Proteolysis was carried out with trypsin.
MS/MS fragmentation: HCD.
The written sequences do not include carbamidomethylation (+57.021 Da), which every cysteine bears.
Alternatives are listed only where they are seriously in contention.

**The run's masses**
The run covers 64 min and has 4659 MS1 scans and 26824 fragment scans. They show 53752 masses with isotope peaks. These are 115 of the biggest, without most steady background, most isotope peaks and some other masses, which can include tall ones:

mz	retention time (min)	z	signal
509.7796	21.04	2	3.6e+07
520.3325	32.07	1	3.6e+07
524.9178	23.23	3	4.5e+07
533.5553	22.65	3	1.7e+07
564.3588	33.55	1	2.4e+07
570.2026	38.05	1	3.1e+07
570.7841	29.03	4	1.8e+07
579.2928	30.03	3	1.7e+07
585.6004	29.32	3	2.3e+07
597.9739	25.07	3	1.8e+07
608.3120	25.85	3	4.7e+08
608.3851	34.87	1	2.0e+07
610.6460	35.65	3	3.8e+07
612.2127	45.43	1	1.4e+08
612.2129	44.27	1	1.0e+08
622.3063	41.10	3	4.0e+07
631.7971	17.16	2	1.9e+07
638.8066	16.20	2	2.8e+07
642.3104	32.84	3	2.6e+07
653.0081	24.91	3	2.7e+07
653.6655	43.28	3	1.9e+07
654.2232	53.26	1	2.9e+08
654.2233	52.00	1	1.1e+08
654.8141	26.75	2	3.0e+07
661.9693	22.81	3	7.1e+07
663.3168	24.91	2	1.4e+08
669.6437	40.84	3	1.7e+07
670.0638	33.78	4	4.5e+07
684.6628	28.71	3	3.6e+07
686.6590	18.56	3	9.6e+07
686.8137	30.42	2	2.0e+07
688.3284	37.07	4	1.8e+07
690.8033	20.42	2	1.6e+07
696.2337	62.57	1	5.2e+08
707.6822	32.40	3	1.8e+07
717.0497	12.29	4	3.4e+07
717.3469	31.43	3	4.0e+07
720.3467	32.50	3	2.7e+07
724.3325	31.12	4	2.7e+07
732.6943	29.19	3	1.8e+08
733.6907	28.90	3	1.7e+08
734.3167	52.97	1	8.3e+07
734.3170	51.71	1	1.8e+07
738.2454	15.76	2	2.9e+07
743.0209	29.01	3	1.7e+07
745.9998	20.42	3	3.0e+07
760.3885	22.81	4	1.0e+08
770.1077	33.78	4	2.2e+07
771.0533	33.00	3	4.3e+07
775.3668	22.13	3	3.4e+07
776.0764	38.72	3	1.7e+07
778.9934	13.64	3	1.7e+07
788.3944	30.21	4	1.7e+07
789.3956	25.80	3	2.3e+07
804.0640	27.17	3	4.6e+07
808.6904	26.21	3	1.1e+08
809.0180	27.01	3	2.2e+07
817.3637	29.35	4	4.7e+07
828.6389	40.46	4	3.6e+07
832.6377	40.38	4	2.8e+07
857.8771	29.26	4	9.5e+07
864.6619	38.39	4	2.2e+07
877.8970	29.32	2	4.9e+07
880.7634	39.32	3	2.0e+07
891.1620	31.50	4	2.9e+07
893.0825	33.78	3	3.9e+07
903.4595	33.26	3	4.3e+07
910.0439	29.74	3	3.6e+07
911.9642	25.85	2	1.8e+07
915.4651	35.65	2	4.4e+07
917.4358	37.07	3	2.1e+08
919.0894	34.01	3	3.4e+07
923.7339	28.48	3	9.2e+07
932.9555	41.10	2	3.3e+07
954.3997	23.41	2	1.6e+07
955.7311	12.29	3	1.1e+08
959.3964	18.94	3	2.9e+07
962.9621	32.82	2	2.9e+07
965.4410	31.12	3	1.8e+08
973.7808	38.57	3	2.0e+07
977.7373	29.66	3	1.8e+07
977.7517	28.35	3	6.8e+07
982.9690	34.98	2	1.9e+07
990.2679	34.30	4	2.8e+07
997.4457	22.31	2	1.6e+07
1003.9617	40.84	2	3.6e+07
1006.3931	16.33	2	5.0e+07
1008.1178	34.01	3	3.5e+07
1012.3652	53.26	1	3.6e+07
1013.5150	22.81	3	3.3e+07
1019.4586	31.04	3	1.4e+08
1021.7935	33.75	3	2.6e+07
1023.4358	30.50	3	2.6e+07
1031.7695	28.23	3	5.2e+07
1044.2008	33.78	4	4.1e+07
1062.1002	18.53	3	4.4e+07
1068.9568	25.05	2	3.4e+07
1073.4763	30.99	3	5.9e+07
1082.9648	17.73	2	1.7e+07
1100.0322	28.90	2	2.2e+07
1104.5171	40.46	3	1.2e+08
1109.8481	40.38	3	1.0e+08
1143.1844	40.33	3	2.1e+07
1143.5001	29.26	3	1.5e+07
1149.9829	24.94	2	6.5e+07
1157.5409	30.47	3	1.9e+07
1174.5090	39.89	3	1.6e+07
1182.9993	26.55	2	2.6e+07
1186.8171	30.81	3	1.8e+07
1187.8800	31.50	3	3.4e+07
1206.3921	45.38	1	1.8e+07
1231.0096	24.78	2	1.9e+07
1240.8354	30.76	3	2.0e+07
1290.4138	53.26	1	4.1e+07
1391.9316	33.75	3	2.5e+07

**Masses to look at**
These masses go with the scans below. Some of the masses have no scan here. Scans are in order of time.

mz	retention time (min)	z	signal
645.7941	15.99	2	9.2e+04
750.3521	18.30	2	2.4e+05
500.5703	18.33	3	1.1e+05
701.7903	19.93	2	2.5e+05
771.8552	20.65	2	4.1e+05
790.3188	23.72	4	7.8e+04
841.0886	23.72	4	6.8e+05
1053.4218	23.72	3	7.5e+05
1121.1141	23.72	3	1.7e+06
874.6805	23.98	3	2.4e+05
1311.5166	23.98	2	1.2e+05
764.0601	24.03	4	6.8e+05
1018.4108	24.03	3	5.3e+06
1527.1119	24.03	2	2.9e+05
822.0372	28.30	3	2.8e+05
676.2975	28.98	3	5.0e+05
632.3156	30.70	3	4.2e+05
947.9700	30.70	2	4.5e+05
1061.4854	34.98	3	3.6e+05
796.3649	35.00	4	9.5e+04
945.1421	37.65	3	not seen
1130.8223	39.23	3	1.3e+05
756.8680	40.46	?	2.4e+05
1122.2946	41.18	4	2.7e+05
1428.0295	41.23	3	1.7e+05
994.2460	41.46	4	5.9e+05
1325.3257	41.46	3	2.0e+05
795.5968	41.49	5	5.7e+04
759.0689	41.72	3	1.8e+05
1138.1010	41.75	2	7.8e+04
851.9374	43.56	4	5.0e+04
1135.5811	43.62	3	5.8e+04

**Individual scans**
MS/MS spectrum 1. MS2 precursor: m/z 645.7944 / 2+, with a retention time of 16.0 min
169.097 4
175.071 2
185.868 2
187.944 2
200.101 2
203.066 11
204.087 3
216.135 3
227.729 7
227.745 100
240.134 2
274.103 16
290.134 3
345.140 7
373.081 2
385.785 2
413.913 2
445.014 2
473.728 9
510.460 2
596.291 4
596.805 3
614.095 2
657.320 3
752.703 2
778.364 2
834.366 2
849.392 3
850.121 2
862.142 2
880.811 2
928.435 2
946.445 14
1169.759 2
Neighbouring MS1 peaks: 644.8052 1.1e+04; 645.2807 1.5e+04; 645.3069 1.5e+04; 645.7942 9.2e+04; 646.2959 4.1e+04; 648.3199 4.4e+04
Annotation: 290.134 = y3 +PSS, 778.364 = y8, 849.392 = y9 +A, 946.445 = y10 +P, 473.728 = y10++, 203.066 = b2 +SD, 274.103 = b3 +A, 345.140 = b4 +A, 928.435 = y10-H2O, 175.071 = a2, 240.134 = int AAP
Assignment: SDAAPAASDSKPSS (confidence 90%)

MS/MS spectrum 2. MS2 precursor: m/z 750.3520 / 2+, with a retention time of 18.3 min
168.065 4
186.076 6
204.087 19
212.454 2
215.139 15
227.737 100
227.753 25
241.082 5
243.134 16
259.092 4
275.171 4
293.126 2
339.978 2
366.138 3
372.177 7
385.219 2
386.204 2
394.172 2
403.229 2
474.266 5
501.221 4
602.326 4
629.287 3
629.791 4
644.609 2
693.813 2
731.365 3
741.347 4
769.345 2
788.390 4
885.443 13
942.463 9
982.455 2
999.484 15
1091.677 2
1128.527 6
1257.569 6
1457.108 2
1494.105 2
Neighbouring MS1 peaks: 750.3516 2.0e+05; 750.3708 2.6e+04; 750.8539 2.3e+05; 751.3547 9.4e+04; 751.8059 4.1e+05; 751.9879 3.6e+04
Annotation: 275.171 = y2 +QK, 403.229 = y3 +Q, 474.266 = y4 +A, 602.326 = y5 +Q, 731.365 = y6 +E, 788.390 = y7 +G, 885.443 = y8 +P, 942.463 = y9 +G, 999.484 = y10 +G, 1128.527 = y11 +E, 1257.569 = y12 +E, 629.287 = y12++, 693.813 = y13++ +E, 243.134 = b2 +LE, 372.177 = b3 +E, 501.221 = b4 +E, 385.219 = y3-H2O, 386.204 = y3-NH3, 982.455 = y10-NH3, 215.139 = a2, 741.347 = prec-H2O++, 241.082 = int EE-H2O, 259.092 = int EE, 629.791 = y12++ isotope
Assignment: LEEEGGPGEQAQQK (confidence 99%)

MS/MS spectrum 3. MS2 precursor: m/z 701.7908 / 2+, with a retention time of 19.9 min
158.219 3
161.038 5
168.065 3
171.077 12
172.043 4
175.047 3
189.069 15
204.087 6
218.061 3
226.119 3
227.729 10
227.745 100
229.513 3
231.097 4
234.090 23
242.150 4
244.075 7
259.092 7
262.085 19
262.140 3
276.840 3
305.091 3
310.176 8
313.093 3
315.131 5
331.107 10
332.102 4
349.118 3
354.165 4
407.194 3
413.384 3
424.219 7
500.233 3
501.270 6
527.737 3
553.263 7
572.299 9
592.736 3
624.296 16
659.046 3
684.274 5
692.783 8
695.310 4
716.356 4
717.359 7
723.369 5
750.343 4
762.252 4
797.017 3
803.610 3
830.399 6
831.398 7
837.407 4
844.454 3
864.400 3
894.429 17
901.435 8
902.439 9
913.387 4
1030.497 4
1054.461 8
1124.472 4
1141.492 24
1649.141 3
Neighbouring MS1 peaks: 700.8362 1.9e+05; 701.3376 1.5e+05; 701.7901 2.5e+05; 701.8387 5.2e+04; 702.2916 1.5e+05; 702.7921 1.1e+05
Annotation: 310.176 = y2 +YK, 424.219 = y3 +N, 553.263 = y4 +E, 624.296 = y5 +A, 723.369 = y6 +V, 837.407 = y7 +N, 894.429 = y8 +G, 1054.461 = y9 +C, 527.737 = y9++, 1141.492 = y10 +S, 262.085 = b2 +CT, 349.118 = b3 +S, 407.194 = y3-NH3, 1124.472 = y10-NH3, 244.075 = b2-H2O, 331.107 = b3-H2O, 762.252 = b7-NH3, 234.090 = a2, 692.783 = prec-H2O++, 305.091 = int SCG, 315.131 = int AEN, 332.102 = int CGN
Assignment: CTSCGNVAENYK (confidence 99%)
Likely interfering peptide: EELQANGSAPAADK, 2+, precursor 700.84. Ions: 259.092 = b2, 262.140 = y2, 500.233 = b4, 572.299 = y6, 716.356 = y8, 830.399 = y9, 901.435 = y10

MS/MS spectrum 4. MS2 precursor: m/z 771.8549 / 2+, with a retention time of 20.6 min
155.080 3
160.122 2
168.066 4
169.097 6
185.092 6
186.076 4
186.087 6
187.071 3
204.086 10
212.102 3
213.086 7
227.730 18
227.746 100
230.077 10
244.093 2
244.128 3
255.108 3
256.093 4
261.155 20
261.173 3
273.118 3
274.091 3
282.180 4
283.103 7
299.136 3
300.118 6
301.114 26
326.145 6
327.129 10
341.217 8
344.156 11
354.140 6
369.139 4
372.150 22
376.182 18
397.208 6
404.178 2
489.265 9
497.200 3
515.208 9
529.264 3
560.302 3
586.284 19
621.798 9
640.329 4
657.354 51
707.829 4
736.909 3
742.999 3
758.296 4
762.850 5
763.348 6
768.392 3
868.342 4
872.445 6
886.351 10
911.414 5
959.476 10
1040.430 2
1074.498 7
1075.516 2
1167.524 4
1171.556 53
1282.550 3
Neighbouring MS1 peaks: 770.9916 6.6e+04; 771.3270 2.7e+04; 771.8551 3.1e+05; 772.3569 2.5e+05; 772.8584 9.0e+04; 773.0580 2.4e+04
Annotation: 261.155 = y2 +NK, 376.182 = y3 +D, 489.265 = y4 +L, 560.302 = y5 +A, 657.354 = y6 +P, 872.445 = y8 +SQ, 959.476 = y9 +S, 1074.498 = y10 +D, 1171.556 = y11 +P, 586.284 = y11++, 621.798 = y12++ +A, 707.829 = y14++ +GD, 186.087 = b3 +AGG, 301.114 = b4 +D, 372.150 = b5 +A, 758.296 = b9, 886.351 = b10 +Q, 1167.524 = b13 +PAL, 1282.550 = b14 +D, 244.128 = y2-NH3, 640.329 = y6-NH3, 768.392 = y7-NH3, 283.103 = b4-H2O, 354.140 = b5-H2O, 868.342 = b10-H2O, 273.118 = a4, 344.156 = a5, 762.850 = prec-H2O++, 169.097 = int AP, 185.092 = int PD-CO, 187.071 = int DA, 213.086 = int PD, 230.077 = int DN, 244.093 = int GDA, 282.180 = int PAL, 300.118 = int PDS, 397.208 = int PALD, 515.208 = int PDSSQ, 763.348 = prec-H2O++ isotope
Assignment: AGGDAPDSSQPALDNK (confidence 99%)

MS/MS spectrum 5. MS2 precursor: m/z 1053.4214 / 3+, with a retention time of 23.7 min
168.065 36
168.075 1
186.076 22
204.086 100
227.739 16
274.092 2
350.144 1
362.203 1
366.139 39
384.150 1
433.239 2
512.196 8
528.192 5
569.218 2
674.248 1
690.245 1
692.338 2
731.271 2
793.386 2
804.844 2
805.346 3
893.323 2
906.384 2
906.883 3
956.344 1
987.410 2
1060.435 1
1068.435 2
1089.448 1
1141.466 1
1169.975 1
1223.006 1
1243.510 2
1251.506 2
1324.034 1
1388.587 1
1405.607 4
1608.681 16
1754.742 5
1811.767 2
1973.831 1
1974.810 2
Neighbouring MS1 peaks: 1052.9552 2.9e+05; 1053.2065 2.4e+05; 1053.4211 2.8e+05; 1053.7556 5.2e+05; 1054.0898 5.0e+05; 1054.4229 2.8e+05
Annotation: 362.203 = y3 +TNK, 433.239 = y4 +A, 692.338 = y6 +CV, 793.386 = y7 +T, 956.344 = b8-NH3, 168.065 = HexNAc-2H2O oxonium, 186.076 = HexNAc-H2O oxonium, 204.086 = HexNAc oxonium, 366.139 = HexHexNAc oxonium, 512.196 = HexHexNAcFuc oxonium, 528.192 = Hex2HexNAc oxonium, 804.844 = Y1++, 906.384 = Y2++, 987.410 = Y3++, 1068.435 = Y4++, 1405.607 = Y0, 1608.681 = Y1, 1754.742 = Y1+Fuc, 1811.767 = Y2, 1973.831 = Y3, 805.346 = Y1++ isotope, 906.883 = Y2++ isotope
Assignment: DYGNYTCVATNK, glycosylated (about 1753 Da of glycan, composition uncertain) (confidence 90%)

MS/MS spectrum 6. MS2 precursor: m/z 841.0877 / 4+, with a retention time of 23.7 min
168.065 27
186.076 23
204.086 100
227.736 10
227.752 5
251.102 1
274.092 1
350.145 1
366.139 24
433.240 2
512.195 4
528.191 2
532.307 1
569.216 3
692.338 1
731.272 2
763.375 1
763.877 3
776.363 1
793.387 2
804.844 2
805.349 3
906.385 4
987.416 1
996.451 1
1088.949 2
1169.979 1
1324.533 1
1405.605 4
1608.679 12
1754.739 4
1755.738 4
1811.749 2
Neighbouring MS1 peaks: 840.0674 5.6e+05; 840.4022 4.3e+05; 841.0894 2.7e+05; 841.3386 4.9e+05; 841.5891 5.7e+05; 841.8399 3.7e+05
Annotation: 433.240 = y4, 532.307 = y5 +V, 692.338 = y6 +C, 793.387 = y7 +T, 776.363 = y7-NH3, 251.102 = a2, 168.065 = HexNAc-2H2O oxonium, 186.076 = HexNAc-H2O oxonium, 204.086 = HexNAc oxonium, 366.139 = HexHexNAc oxonium, 512.195 = HexHexNAcFuc oxonium, 528.191 = Hex2HexNAc oxonium, 804.844 = Y1++, 906.385 = Y2++, 987.416 = Y3++, 1405.605 = Y0, 1608.679 = Y1, 1754.739 = Y1+Fuc, 1811.749 = Y2, 805.349 = Y1++ isotope, 1755.738 = Y1+Fuc isotope
Assignment: DYGNYTCVATNK, glycosylated (about 1956 Da of glycan, composition uncertain) (confidence 90%)

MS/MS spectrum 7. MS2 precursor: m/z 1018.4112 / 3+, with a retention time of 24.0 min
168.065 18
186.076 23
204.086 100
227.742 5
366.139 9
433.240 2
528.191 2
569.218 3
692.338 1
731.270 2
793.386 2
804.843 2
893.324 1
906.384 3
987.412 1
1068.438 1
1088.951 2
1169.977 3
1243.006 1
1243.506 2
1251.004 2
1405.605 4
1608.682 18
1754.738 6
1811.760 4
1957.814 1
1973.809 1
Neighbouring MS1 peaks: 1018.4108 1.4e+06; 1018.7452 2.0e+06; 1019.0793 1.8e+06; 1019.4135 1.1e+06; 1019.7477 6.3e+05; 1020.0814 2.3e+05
Annotation: 433.240 = y4, 692.338 = y6 +CV, 793.386 = y7 +T, 168.065 = HexNAc-2H2O oxonium, 186.076 = HexNAc-H2O oxonium, 204.086 = HexNAc oxonium, 366.139 = HexHexNAc oxonium, 528.191 = Hex2HexNAc oxonium, 804.843 = Y1++, 906.384 = Y2++, 987.412 = Y3++, 1068.438 = Y4++, 1405.605 = Y0, 1608.682 = Y1, 1754.738 = Y1+Fuc, 1811.760 = Y2, 1957.814 = Y2+Fuc, 1973.809 = Y3
Assignment: DYGN(+1647.61)YTCVATNK (confidence 90%)

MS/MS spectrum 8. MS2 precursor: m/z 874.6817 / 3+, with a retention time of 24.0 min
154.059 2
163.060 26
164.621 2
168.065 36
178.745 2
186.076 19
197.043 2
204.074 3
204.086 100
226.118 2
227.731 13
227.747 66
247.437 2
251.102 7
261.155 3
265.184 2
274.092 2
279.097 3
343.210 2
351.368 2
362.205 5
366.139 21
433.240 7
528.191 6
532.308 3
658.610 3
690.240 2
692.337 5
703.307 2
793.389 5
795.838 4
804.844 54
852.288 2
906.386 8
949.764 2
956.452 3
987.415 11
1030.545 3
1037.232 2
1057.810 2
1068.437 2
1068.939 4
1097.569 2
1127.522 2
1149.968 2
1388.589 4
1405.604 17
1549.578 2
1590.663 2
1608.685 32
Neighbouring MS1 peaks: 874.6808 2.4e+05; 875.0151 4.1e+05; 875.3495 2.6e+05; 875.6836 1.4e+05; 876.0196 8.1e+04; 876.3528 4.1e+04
Annotation: 261.155 = y2 +NK, 362.205 = y3 +T, 433.240 = y4 +A, 532.308 = y5 +V, 692.337 = y6 +C, 793.389 = y7 +T, 956.452 = y8 +Y, 1127.522 = y10 +GN, 279.097 = b2 +DY, 251.102 = a2, 168.065 = HexNAc-2H2O oxonium, 186.076 = HexNAc-H2O oxonium, 204.086 = HexNAc oxonium, 366.139 = HexHexNAc oxonium, 528.191 = Hex2HexNAc oxonium, 658.610 = Y3+++, 703.307 = Y0++, 804.844 = Y1++, 906.386 = Y2++, 987.415 = Y3++, 1068.437 = Y4++, 1405.604 = Y0, 1608.685 = Y1, 1068.939 = Y4++ isotope
Assignment: DYGN(+1216.42)YTCVATNK (confidence 90%)

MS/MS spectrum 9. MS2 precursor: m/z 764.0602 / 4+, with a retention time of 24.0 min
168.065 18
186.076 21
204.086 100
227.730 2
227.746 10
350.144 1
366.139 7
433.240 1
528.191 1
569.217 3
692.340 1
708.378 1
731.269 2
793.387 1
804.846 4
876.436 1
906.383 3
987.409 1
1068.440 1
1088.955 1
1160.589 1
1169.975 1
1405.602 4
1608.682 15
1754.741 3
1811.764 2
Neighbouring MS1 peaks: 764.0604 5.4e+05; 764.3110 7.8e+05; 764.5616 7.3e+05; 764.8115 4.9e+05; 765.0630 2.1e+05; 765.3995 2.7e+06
Annotation: 433.240 = y4, 692.340 = y6 +CV, 793.387 = y7 +T, 168.065 = HexNAc-2H2O oxonium, 186.076 = HexNAc-H2O oxonium, 204.086 = HexNAc oxonium, 366.139 = HexHexNAc oxonium, 528.191 = Hex2HexNAc oxonium, 804.846 = Y1++, 906.383 = Y2++, 987.409 = Y3++, 1068.440 = Y4++, 1405.602 = Y0, 1608.682 = Y1, 1754.741 = Y1+Fuc, 1811.764 = Y2
Assignment: DYGN(+1647.61)YTCVATNK (confidence 90%)

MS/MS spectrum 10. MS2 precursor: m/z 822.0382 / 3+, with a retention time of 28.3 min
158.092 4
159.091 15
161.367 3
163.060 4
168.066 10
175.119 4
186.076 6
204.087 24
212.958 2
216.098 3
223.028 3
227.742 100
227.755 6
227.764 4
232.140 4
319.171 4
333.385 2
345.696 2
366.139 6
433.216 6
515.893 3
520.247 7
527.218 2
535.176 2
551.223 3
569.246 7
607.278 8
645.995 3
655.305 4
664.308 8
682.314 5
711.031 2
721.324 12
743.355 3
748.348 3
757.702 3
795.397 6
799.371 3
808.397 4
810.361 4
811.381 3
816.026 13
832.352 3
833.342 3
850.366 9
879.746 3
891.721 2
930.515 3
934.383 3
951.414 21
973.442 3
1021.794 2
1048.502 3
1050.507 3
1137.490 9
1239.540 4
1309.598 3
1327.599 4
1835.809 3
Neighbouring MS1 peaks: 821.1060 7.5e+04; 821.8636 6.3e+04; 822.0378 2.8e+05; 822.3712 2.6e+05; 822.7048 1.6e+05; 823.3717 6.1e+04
Annotation: 175.119 = y1 +R, 232.140 = y2 +G, 319.171 = y3 +S, 433.216 = y4 +N, 520.247 = y5 +S, 607.278 = y6 +S, 721.324 = y7 +N, 850.366 = y8 +E, 951.414 = y9 +T, 1137.490 = y10 +W, 569.246 = y10++, 682.314 = b6, 795.397 = b7 +L, 1327.599 = b12, 664.308 = b12++, 158.092 = y1-NH3, 832.352 = y8-H2O, 833.342 = y8-NH3, 934.383 = y9-NH3, 551.223 = b5-H2O, 1309.598 = b12-H2O, 655.305 = b12-H2O++, 748.348 = b13-H2O++, 816.026 = prec-H2O+++, 216.098 = int SQ, 159.091 = immonium W
Assignment: ESQSHLLTDSQTWTENSSNSGR (confidence 99%)

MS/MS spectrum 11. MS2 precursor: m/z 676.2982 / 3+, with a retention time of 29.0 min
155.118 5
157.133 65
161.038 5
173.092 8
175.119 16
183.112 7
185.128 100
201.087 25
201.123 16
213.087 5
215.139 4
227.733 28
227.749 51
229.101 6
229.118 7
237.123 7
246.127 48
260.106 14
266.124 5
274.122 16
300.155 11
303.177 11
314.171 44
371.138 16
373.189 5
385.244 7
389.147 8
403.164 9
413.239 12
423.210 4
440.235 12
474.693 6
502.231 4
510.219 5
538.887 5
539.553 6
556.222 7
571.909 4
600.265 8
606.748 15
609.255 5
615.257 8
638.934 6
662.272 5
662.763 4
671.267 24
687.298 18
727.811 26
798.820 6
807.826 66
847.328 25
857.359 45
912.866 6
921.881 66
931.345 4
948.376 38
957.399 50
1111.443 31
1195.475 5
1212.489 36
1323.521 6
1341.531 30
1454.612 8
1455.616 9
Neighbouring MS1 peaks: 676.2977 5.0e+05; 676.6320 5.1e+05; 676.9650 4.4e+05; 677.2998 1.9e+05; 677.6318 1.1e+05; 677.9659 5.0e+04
Annotation: 175.119 = y1 +R, 303.177 = y2 +Q, 440.235 = y3 +H, 600.265 = y4 +C, 687.298 = y5 +S, 847.328 = y6 +C, 948.376 = y7 +T, 474.693 = y7++, 1111.443 = y8 +Y, 556.222 = y8++, 1212.489 = y9 +T, 606.748 = y9++, 1341.531 = y10 +E, 671.267 = y10++, 1454.612 = y11 +I, 727.811 = y11++, 807.826 = y12++ +C, 857.359 = y13++ +V, 571.909 = y13+++, 921.881 = y14++ +E, 957.399 = y15++ +A, 185.128 = b2 +IA, 314.171 = b3 +E, 413.239 = b4 +V, 423.210 = y3-NH3, 931.345 = y7-NH3, 1323.521 = y10-H2O, 798.820 = y12-H2O++, 157.133 = a2, 385.244 = a4, 173.092 = int AE-CO, 201.087 = int AE, 201.123 = int EV-CO, 229.118 = int EV, 246.127 = int CI-CO, 260.106 = int VC, 266.124 = int HQ, 274.122 = int CI, 300.155 = int AEV, 371.138 = int EVC-H2O, 373.189 = int VCI, 389.147 = int EVC, 403.164 = int CIE, 502.231 = int EVCI, 1455.616 = y11 isotope
Assignment: IAEVCIETYTCSCHQR (confidence 99%)

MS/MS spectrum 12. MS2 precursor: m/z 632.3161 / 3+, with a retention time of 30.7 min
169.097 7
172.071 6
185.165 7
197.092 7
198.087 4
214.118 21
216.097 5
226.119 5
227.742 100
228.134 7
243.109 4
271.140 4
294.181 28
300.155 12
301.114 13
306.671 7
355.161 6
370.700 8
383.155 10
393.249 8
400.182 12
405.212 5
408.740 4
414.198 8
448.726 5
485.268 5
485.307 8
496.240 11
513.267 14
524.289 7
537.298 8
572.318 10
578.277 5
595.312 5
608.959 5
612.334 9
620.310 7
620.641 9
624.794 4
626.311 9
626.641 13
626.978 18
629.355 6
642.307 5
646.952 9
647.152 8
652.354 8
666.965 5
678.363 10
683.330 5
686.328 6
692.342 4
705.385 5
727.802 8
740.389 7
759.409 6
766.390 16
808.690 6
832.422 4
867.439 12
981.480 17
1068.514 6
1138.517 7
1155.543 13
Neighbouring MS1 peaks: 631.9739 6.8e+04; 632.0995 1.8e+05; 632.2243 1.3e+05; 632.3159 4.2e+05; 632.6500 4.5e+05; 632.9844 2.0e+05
Annotation: 294.181 = y2 +FK, 393.249 = y3 +V, 524.289 = y4 +M, 652.354 = y5 +Q, 766.390 = y6 +N, 867.439 = y7 +T, 981.480 = y8 +N, 1068.514 = y9 +S, 1155.543 = y10 +S, 578.277 = y10++, 642.307 = y11++ +Q, 214.118 = b2 +VN, 271.140 = b3 +G, 400.182 = b4 +E, 513.267 = b5 +I, 612.334 = b6 +V, 740.389 = b7 +Q, 1138.517 = y10-NH3, 683.330 = y12-NH3++, 197.092 = b2-NH3, 383.155 = b4-NH3, 496.240 = b5-NH3, 595.312 = b6-NH3, 485.268 = a5, 626.311 = prec-H2O+++, 626.641 = prec-NH3+++, 172.071 = int NG, 198.087 = int QS-H2O, 216.097 = int QS, 228.134 = int VQ, 243.109 = int NQ, 300.155 = int GEI, 301.114 = int NGE, 414.198 = int NGEI, 626.978 = prec-NH3+++ isotope
Assignment: VNGEIVQSSNTNQMVFK (confidence 99%)

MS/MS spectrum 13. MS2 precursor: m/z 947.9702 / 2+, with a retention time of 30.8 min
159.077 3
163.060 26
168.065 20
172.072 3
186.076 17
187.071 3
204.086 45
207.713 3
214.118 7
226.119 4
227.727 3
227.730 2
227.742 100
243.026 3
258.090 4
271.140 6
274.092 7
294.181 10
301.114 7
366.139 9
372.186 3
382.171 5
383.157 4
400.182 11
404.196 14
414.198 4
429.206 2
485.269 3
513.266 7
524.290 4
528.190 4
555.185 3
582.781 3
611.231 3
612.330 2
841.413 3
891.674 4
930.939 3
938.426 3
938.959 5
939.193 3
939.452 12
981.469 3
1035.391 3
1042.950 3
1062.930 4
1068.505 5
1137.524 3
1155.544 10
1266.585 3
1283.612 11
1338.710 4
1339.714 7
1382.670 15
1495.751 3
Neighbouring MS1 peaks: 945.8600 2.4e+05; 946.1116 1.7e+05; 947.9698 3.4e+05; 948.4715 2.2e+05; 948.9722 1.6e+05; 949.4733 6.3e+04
Same neutral mass as scan 12, in a different charge state and at about the same time. Recurring here: that scan's b3, b4, b5, b6, y2, y4, y9 and y10.
Annotation: 294.181 = y2 +FK, 524.290 = y4 +MV, 1068.505 = y9, 1155.544 = y10 +S, 1283.612 = y11 +Q, 1382.670 = y12 +V, 1495.751 = y13 +I, 841.413 = y15++ +GE, 214.118 = b2 +VN, 271.140 = b3 +G, 400.182 = b4 +E, 513.266 = b5 +I, 612.330 = b6 +V, 1137.524 = y10-H2O, 1266.585 = y11-NH3, 382.171 = b4-H2O, 383.157 = b4-NH3, 372.186 = a4, 485.269 = a5, 938.959 = prec-H2O++, 939.452 = prec-NH3++, 301.114 = int NGE, 414.198 = int NGEI
Assignment: VNGEIVQSSNTNQMVFK (confidence 99%)

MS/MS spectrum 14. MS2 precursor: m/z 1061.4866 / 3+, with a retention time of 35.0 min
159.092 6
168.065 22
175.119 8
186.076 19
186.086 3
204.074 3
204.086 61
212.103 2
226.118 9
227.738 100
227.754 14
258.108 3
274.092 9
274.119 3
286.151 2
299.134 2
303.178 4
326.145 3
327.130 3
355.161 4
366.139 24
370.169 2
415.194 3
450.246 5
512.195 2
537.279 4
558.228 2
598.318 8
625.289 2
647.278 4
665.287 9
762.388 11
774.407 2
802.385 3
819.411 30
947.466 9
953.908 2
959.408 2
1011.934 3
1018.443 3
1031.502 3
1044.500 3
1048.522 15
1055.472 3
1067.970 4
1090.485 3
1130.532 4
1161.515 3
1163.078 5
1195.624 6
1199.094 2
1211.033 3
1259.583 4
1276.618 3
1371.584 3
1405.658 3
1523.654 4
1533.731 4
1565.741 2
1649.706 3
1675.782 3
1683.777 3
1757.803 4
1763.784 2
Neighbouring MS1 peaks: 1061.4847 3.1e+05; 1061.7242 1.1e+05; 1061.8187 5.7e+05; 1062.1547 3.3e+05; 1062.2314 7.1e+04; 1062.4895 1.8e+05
Annotation: 175.119 = y1 +R, 303.178 = y2 +Q, 450.246 = y3 +F, 537.279 = y4 +S, 762.388 = y6 +PQ, 819.411 = y7 +G, 947.466 = y8 +Q, 1048.522 = y9 +T, 1276.618 = y11 +EV, 1405.658 = y12 +E, 1533.731 = y13 +Q, 1259.583 = y22++, 186.086 = b2 +QG, 415.194 = b5 +SAA, 665.287 = b7 +SY, 1090.485 = b11, 1161.515 = b12 +A, 1649.706 = b16, 286.151 = y2-NH3, 802.385 = y7-NH3, 1031.502 = y9-NH3, 326.145 = b4-H2O, 327.130 = b4-NH3, 647.278 = b7-H2O, 1055.472 = prec-H2O+++, 355.161 = int PQE, 370.169 = int GPQS, 159.092 = immonium W
Assignment: QGSAASYPQEAAQSSWQEEVTQGPQSFQR (confidence 99%)

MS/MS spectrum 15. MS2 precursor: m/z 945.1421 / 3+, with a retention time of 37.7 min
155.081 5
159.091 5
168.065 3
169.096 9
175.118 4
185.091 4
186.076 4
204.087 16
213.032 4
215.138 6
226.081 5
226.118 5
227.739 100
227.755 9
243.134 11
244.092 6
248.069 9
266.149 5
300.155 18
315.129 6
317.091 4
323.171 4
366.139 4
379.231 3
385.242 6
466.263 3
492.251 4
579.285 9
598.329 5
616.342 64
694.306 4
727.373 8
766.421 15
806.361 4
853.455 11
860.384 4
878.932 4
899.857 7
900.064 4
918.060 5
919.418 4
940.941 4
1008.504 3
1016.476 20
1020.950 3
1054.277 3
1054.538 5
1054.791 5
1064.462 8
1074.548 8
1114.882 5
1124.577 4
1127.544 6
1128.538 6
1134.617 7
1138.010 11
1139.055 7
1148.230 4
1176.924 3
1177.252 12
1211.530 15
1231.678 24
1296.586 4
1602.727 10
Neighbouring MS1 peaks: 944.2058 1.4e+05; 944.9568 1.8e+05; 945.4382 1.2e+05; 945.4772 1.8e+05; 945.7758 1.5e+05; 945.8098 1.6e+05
Annotation: 175.118 = y1 +R, 598.329 = y6, 766.421 = y8 +PA, 853.455 = y9 +S, 1134.617 = y12 +PAL, 1231.678 = y13 +P, 616.342 = y13++, 244.092 = b2 +QD, 315.129 = b3 +A, 727.373 = b6 +LWI, 1602.727 = b17, 226.081 = b2-H2O, 266.149 = int PPA, 300.155 = int DAL, 379.231 = int PPAL, 466.263 = int PPALS, 159.091 = immonium W
Assignment: QDALWISTSSAGAGGAEPPALSPAPASPAR (confidence 90%)

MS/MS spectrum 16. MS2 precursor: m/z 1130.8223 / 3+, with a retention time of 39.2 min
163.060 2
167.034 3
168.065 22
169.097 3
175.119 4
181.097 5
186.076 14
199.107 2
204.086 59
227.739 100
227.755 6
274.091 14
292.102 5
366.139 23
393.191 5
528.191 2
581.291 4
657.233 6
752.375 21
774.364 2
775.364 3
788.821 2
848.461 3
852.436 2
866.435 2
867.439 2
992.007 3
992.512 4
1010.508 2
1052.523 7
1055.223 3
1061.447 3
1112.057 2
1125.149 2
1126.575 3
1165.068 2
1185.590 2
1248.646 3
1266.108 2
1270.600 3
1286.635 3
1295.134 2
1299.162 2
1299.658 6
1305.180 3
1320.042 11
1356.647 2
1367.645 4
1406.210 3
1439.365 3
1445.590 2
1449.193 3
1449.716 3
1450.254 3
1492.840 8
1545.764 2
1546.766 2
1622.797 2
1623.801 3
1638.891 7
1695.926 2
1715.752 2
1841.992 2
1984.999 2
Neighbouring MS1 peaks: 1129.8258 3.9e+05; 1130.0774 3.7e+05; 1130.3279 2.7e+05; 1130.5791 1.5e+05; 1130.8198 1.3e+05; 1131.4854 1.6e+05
Annotation: 175.119 = y1 +R, 393.191 = y3 +MS, 752.375 = y6 +PYV, 1052.523 = y9 +SNV, 1270.600 = y11 +SM, 1715.752 = y16, 1445.590 = b13, 788.821 = b14++ +M, 1320.042 = b25++, 1125.149 = prec-NH3+++
Assignment: MASQSLMCGHQDVMVAGGMESMSNVPYVMSR (confidence 90%)

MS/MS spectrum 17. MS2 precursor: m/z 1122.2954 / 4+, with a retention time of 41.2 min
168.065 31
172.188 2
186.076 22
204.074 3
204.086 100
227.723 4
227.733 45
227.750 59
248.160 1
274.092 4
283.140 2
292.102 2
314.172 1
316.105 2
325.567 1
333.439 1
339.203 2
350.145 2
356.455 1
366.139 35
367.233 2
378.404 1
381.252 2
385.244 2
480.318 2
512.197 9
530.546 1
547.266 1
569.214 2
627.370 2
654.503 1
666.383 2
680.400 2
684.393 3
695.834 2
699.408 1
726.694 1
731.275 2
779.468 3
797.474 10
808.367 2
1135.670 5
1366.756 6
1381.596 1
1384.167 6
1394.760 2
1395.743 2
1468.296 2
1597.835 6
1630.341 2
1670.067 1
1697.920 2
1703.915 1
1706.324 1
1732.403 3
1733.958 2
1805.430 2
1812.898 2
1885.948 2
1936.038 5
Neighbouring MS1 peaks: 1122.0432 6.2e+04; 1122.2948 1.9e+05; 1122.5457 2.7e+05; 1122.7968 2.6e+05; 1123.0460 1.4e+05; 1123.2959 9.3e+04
Annotation: 248.160 = y2 +TK, 1394.760 = y13, 385.244 = b4, 627.370 = b6 +LE, 684.393 = b7 +G, 797.474 = b8 +I, 1135.670 = b12, 367.233 = b4-H2O, 480.318 = b5-H2O, 666.383 = b7-H2O, 779.468 = b8-H2O, 1697.920 = b18-NH3, 168.065 = HexNAc-2H2O oxonium, 186.076 = HexNAc-H2O oxonium, 204.086 = HexNAc oxonium, 366.139 = HexHexNAc oxonium, 512.197 = HexHexNAcFuc oxonium, 1366.756 = Y1++, 1468.296 = Y2++, 1630.341 = Y4++, 283.140 = int PGQ, 314.172 = int AEL, 339.203 = int GIPA
Assignment: ALVTLEGIPAAVPGQPAELQLNVTK plus an N-glycan near 1956 Da; its composition is open, taking the precursor as the M+1 isotope peak (confidence 90%)

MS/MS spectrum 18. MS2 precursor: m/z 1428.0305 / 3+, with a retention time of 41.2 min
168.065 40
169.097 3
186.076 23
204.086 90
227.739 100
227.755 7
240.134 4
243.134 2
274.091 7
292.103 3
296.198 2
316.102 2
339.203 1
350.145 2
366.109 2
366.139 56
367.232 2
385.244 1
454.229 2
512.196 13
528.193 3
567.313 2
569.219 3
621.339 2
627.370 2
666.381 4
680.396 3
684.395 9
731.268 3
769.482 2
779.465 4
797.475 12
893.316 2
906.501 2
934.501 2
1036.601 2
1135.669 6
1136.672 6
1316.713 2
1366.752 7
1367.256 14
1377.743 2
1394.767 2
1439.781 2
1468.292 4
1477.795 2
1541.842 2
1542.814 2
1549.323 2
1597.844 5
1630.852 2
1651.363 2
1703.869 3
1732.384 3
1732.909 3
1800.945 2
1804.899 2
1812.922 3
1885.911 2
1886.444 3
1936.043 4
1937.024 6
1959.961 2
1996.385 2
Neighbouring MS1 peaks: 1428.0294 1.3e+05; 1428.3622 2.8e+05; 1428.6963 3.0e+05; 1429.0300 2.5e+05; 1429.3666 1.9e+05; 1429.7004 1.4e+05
Annotation: 1394.767 = y13, 385.244 = b4, 627.370 = b6 +LE, 684.395 = b7 +G, 797.475 = b8 +I, 1036.601 = b11 +PAA, 1135.669 = b12 +V, 1377.743 = y13-NH3, 367.232 = b4-H2O, 666.381 = b7-H2O, 779.465 = b8-H2O, 769.482 = a8, 168.065 = HexNAc-2H2O oxonium, 186.076 = HexNAc-H2O oxonium, 204.086 = HexNAc oxonium, 366.139 = HexHexNAc oxonium, 512.196 = HexHexNAcFuc oxonium, 528.193 = Hex2HexNAc oxonium, 1366.752 = Y1++, 1439.781 = Y1+Fuc++, 1468.292 = Y2++, 1549.323 = Y3++, 169.097 = int PA, 240.134 = int PAA, 243.134 = int LE, 339.203 = int GIPA, 1136.672 = b12 isotope, 1367.256 = Y1++ isotope
Assignment: ALVTLEGIPAAVPGQPAELQLNVTK with an N-glycan of about 1753 Da, composition not settled (confidence 90%)

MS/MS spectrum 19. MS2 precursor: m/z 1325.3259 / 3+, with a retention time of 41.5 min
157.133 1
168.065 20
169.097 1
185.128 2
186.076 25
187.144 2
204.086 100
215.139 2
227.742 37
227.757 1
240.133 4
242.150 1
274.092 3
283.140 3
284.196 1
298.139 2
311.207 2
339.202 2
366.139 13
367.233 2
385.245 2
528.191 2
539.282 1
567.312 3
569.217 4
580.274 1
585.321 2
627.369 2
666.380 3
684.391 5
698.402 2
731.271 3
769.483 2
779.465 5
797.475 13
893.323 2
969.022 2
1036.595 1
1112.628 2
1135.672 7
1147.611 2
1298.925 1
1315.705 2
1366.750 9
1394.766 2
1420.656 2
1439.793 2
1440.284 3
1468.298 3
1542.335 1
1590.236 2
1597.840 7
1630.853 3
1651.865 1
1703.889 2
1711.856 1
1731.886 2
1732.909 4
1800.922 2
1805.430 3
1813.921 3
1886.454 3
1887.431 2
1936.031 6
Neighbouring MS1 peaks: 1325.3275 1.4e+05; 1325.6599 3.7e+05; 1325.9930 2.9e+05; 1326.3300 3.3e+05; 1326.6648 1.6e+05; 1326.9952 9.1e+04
Annotation: 1112.628 = y10, 1394.766 = y13 +PGQ, 185.128 = b2 +AL, 284.196 = b3 +V, 385.245 = b4 +T, 627.369 = b6 +LE, 684.391 = b7 +G, 797.475 = b8 +I, 1036.595 = b11 +PAA, 1135.672 = b12 +V, 367.233 = b4-H2O, 666.380 = b7-H2O, 779.465 = b8-H2O, 157.133 = a2, 769.483 = a8, 168.065 = HexNAc-2H2O oxonium, 186.076 = HexNAc-H2O oxonium, 204.086 = HexNAc oxonium, 366.139 = HexHexNAc oxonium, 528.191 = Hex2HexNAc oxonium, 1366.750 = Y1++, 1439.793 = Y1+Fuc++, 1468.298 = Y2++, 169.097 = int PA, 187.144 = int TL-CO, 215.139 = int TL, 240.133 = int PAA, 242.150 = int LQ, 283.140 = int PGQ, 298.139 = int PAE, 339.202 = int GIPA, 539.282 = int PAELQ, 580.274 = int PGQPAE, 1440.284 = Y1+Fuc++ isotope
Assignment: ALVTLEGIPAAVPGQPAELQLN(+1444.53)VTK (confidence 90%)

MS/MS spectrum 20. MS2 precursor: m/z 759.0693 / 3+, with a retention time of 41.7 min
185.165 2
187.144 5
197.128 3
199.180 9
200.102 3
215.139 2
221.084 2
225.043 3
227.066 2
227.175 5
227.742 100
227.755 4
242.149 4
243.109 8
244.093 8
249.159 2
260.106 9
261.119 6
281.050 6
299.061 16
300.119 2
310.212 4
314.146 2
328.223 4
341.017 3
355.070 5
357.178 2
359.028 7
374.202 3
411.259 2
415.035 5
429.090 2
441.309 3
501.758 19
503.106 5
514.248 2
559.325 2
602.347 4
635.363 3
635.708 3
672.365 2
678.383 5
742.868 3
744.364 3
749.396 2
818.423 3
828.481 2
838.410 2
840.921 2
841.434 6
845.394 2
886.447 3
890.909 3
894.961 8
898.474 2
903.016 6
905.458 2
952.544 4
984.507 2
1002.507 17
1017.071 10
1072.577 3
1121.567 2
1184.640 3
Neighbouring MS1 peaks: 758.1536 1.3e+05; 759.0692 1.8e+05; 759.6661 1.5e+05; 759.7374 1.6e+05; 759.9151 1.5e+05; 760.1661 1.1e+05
Annotation: 261.119 = y2 +QN, 374.202 = y3 +L, 227.175 = b2 +II, 328.223 = b3 +T, 441.309 = b4 +I, 828.481 = b8, 1184.640 = b11 +DQI, 243.109 = y2-H2O, 244.093 = y2-NH3, 357.178 = y3-NH3, 310.212 = b3-H2O, 199.180 = a2
Assignment: IITITGTQDQIQNAQYLLQN (confidence 90%)

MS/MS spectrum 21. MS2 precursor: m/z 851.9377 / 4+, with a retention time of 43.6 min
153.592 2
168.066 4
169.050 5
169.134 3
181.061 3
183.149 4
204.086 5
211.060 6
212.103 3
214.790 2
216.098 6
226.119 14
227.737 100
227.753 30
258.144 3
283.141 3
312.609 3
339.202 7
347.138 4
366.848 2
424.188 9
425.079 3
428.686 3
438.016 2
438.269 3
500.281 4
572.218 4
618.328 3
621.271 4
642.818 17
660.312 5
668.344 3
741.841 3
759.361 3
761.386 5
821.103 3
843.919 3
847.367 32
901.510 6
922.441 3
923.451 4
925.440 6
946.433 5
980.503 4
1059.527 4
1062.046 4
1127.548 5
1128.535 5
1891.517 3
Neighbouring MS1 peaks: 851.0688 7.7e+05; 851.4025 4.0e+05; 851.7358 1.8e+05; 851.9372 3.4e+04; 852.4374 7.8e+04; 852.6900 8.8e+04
Annotation: 621.271 = y5, 847.367 = y7 +PE, 424.188 = y7++, 946.433 = y8 +V, 1059.527 = y9 +L, 642.818 = y11++ +PQ, 258.144 = y2-H2O, 212.103 = b3-H2O, 283.141 = b4-H2O, 339.202 = int PQL, 438.269 = int VPQL, 572.218 = int PETED
Assignment: AASAFFTYVSLNQEGKPLPVPQLVPETEDEK (confidence 60%)

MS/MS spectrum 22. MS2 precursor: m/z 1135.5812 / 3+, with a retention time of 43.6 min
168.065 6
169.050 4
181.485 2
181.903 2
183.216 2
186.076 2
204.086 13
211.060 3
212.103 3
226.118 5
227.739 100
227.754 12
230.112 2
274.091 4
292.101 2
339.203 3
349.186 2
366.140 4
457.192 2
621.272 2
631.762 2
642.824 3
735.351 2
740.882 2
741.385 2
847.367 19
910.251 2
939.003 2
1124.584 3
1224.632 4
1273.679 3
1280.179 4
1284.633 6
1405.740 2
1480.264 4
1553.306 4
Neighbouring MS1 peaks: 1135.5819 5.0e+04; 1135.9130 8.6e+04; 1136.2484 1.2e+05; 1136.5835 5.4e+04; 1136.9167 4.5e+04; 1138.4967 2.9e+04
Annotation: 621.272 = y5, 847.367 = y7 +PE, 1284.633 = y11, 642.824 = y11++, 740.882 = y13++ +PV, 1273.679 = y23++, 1405.740 = y25++ +TY, 230.112 = b3 +AAS, 212.103 = b3-H2O, 741.385 = y13++ isotope
Assignment: AASAFFTYVSLNQEGKPLPVPQLVPETEDEK (confidence 60%)

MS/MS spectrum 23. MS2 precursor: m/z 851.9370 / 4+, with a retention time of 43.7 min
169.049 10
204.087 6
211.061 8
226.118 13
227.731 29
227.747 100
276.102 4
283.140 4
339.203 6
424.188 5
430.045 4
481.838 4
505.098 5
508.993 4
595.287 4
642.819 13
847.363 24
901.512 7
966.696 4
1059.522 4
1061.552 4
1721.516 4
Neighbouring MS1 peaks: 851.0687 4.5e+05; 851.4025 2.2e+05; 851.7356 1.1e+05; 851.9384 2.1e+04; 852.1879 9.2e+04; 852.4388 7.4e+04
Annotation: 847.363 = y7, 424.188 = y7++, 1059.522 = y9 +LV, 642.819 = y11++ +PQ, 595.287 = b6, 283.140 = b4-H2O, 339.203 = int PQL
Assignment: AASAFFTYVSLNQEGKPLPVPQLVPETEDEK (confidence 60%)

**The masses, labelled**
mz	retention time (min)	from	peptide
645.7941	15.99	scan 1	SDAAPAASDSKPSS
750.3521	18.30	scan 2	LEEEGGPGEQAQQK
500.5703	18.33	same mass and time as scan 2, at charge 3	LEEEGGPGEQAQQK
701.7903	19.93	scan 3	CTSCGNVAENYK
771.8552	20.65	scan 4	AGGDAPDSSQPALDNK
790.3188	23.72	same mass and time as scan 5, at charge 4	DYGNYTCVATNK carrying about 1753 Da of N-glycan of unsettled composition
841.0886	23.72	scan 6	DYGNYTCVATNK plus an N-glycan near 1956 Da; its composition is open
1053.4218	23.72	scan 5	DYGNYTCVATNK, glycosylated (about 1753 Da of glycan, composition uncertain)
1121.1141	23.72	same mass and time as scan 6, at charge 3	DYGNYTCVATNK plus an N-glycan near 1956 Da; its composition is open
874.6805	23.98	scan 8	DYGN(+1216.42)YTCVATNK
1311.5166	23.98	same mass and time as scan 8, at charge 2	DYGN(+1216.42)YTCVATNK
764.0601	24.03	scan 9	DYGN(+1647.61)YTCVATNK
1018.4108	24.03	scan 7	DYGN(+1647.61)YTCVATNK
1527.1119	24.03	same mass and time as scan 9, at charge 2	DYGN(+1647.61)YTCVATNK
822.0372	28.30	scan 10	ESQSHLLTDSQTWTENSSNSGR
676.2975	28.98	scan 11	IAEVCIETYTCSCHQR
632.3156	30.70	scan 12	VNGEIVQSSNTNQMVFK
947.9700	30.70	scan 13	VNGEIVQSSNTNQMVFK
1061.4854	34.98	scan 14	QGSAASYPQEAAQSSWQEEVTQGPQSFQR
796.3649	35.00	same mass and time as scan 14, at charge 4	QGSAASYPQEAAQSSWQEEVTQGPQSFQR
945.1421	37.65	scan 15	QDALWISTSSAGAGGAEPPALSPAPASPAR
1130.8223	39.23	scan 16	MASQSLMCGHQDVMVAGGMESMSNVPYVMSR
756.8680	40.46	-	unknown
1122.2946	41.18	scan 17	ALVTLEGIPAAVPGQPAELQLNVTK, glycosylated (about 1956 Da of glycan, composition uncertain), taking the precursor as the M+1 isotope peak
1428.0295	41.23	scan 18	ALVTLEGIPAAVPGQPAELQLNVTK with an N-glycan of about 1753 Da, composition not settled
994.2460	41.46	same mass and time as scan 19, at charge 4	ALVTLEGIPAAVPGQPAELQLN(+1444.53)VTK
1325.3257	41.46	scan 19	ALVTLEGIPAAVPGQPAELQLN(+1444.53)VTK
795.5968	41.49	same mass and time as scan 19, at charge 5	ALVTLEGIPAAVPGQPAELQLN(+1444.53)VTK
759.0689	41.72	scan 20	IITITGTQDQIQNAQYLLQN
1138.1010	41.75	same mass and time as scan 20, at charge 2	IITITGTQDQIQNAQYLLQN
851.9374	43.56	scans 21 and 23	AASAFFTYVSLNQEGKPLPVPQLVPETEDEK (uncertain)
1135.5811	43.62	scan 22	AASAFFTYVSLNQEGKPLPVPQLVPETEDEK (uncertain)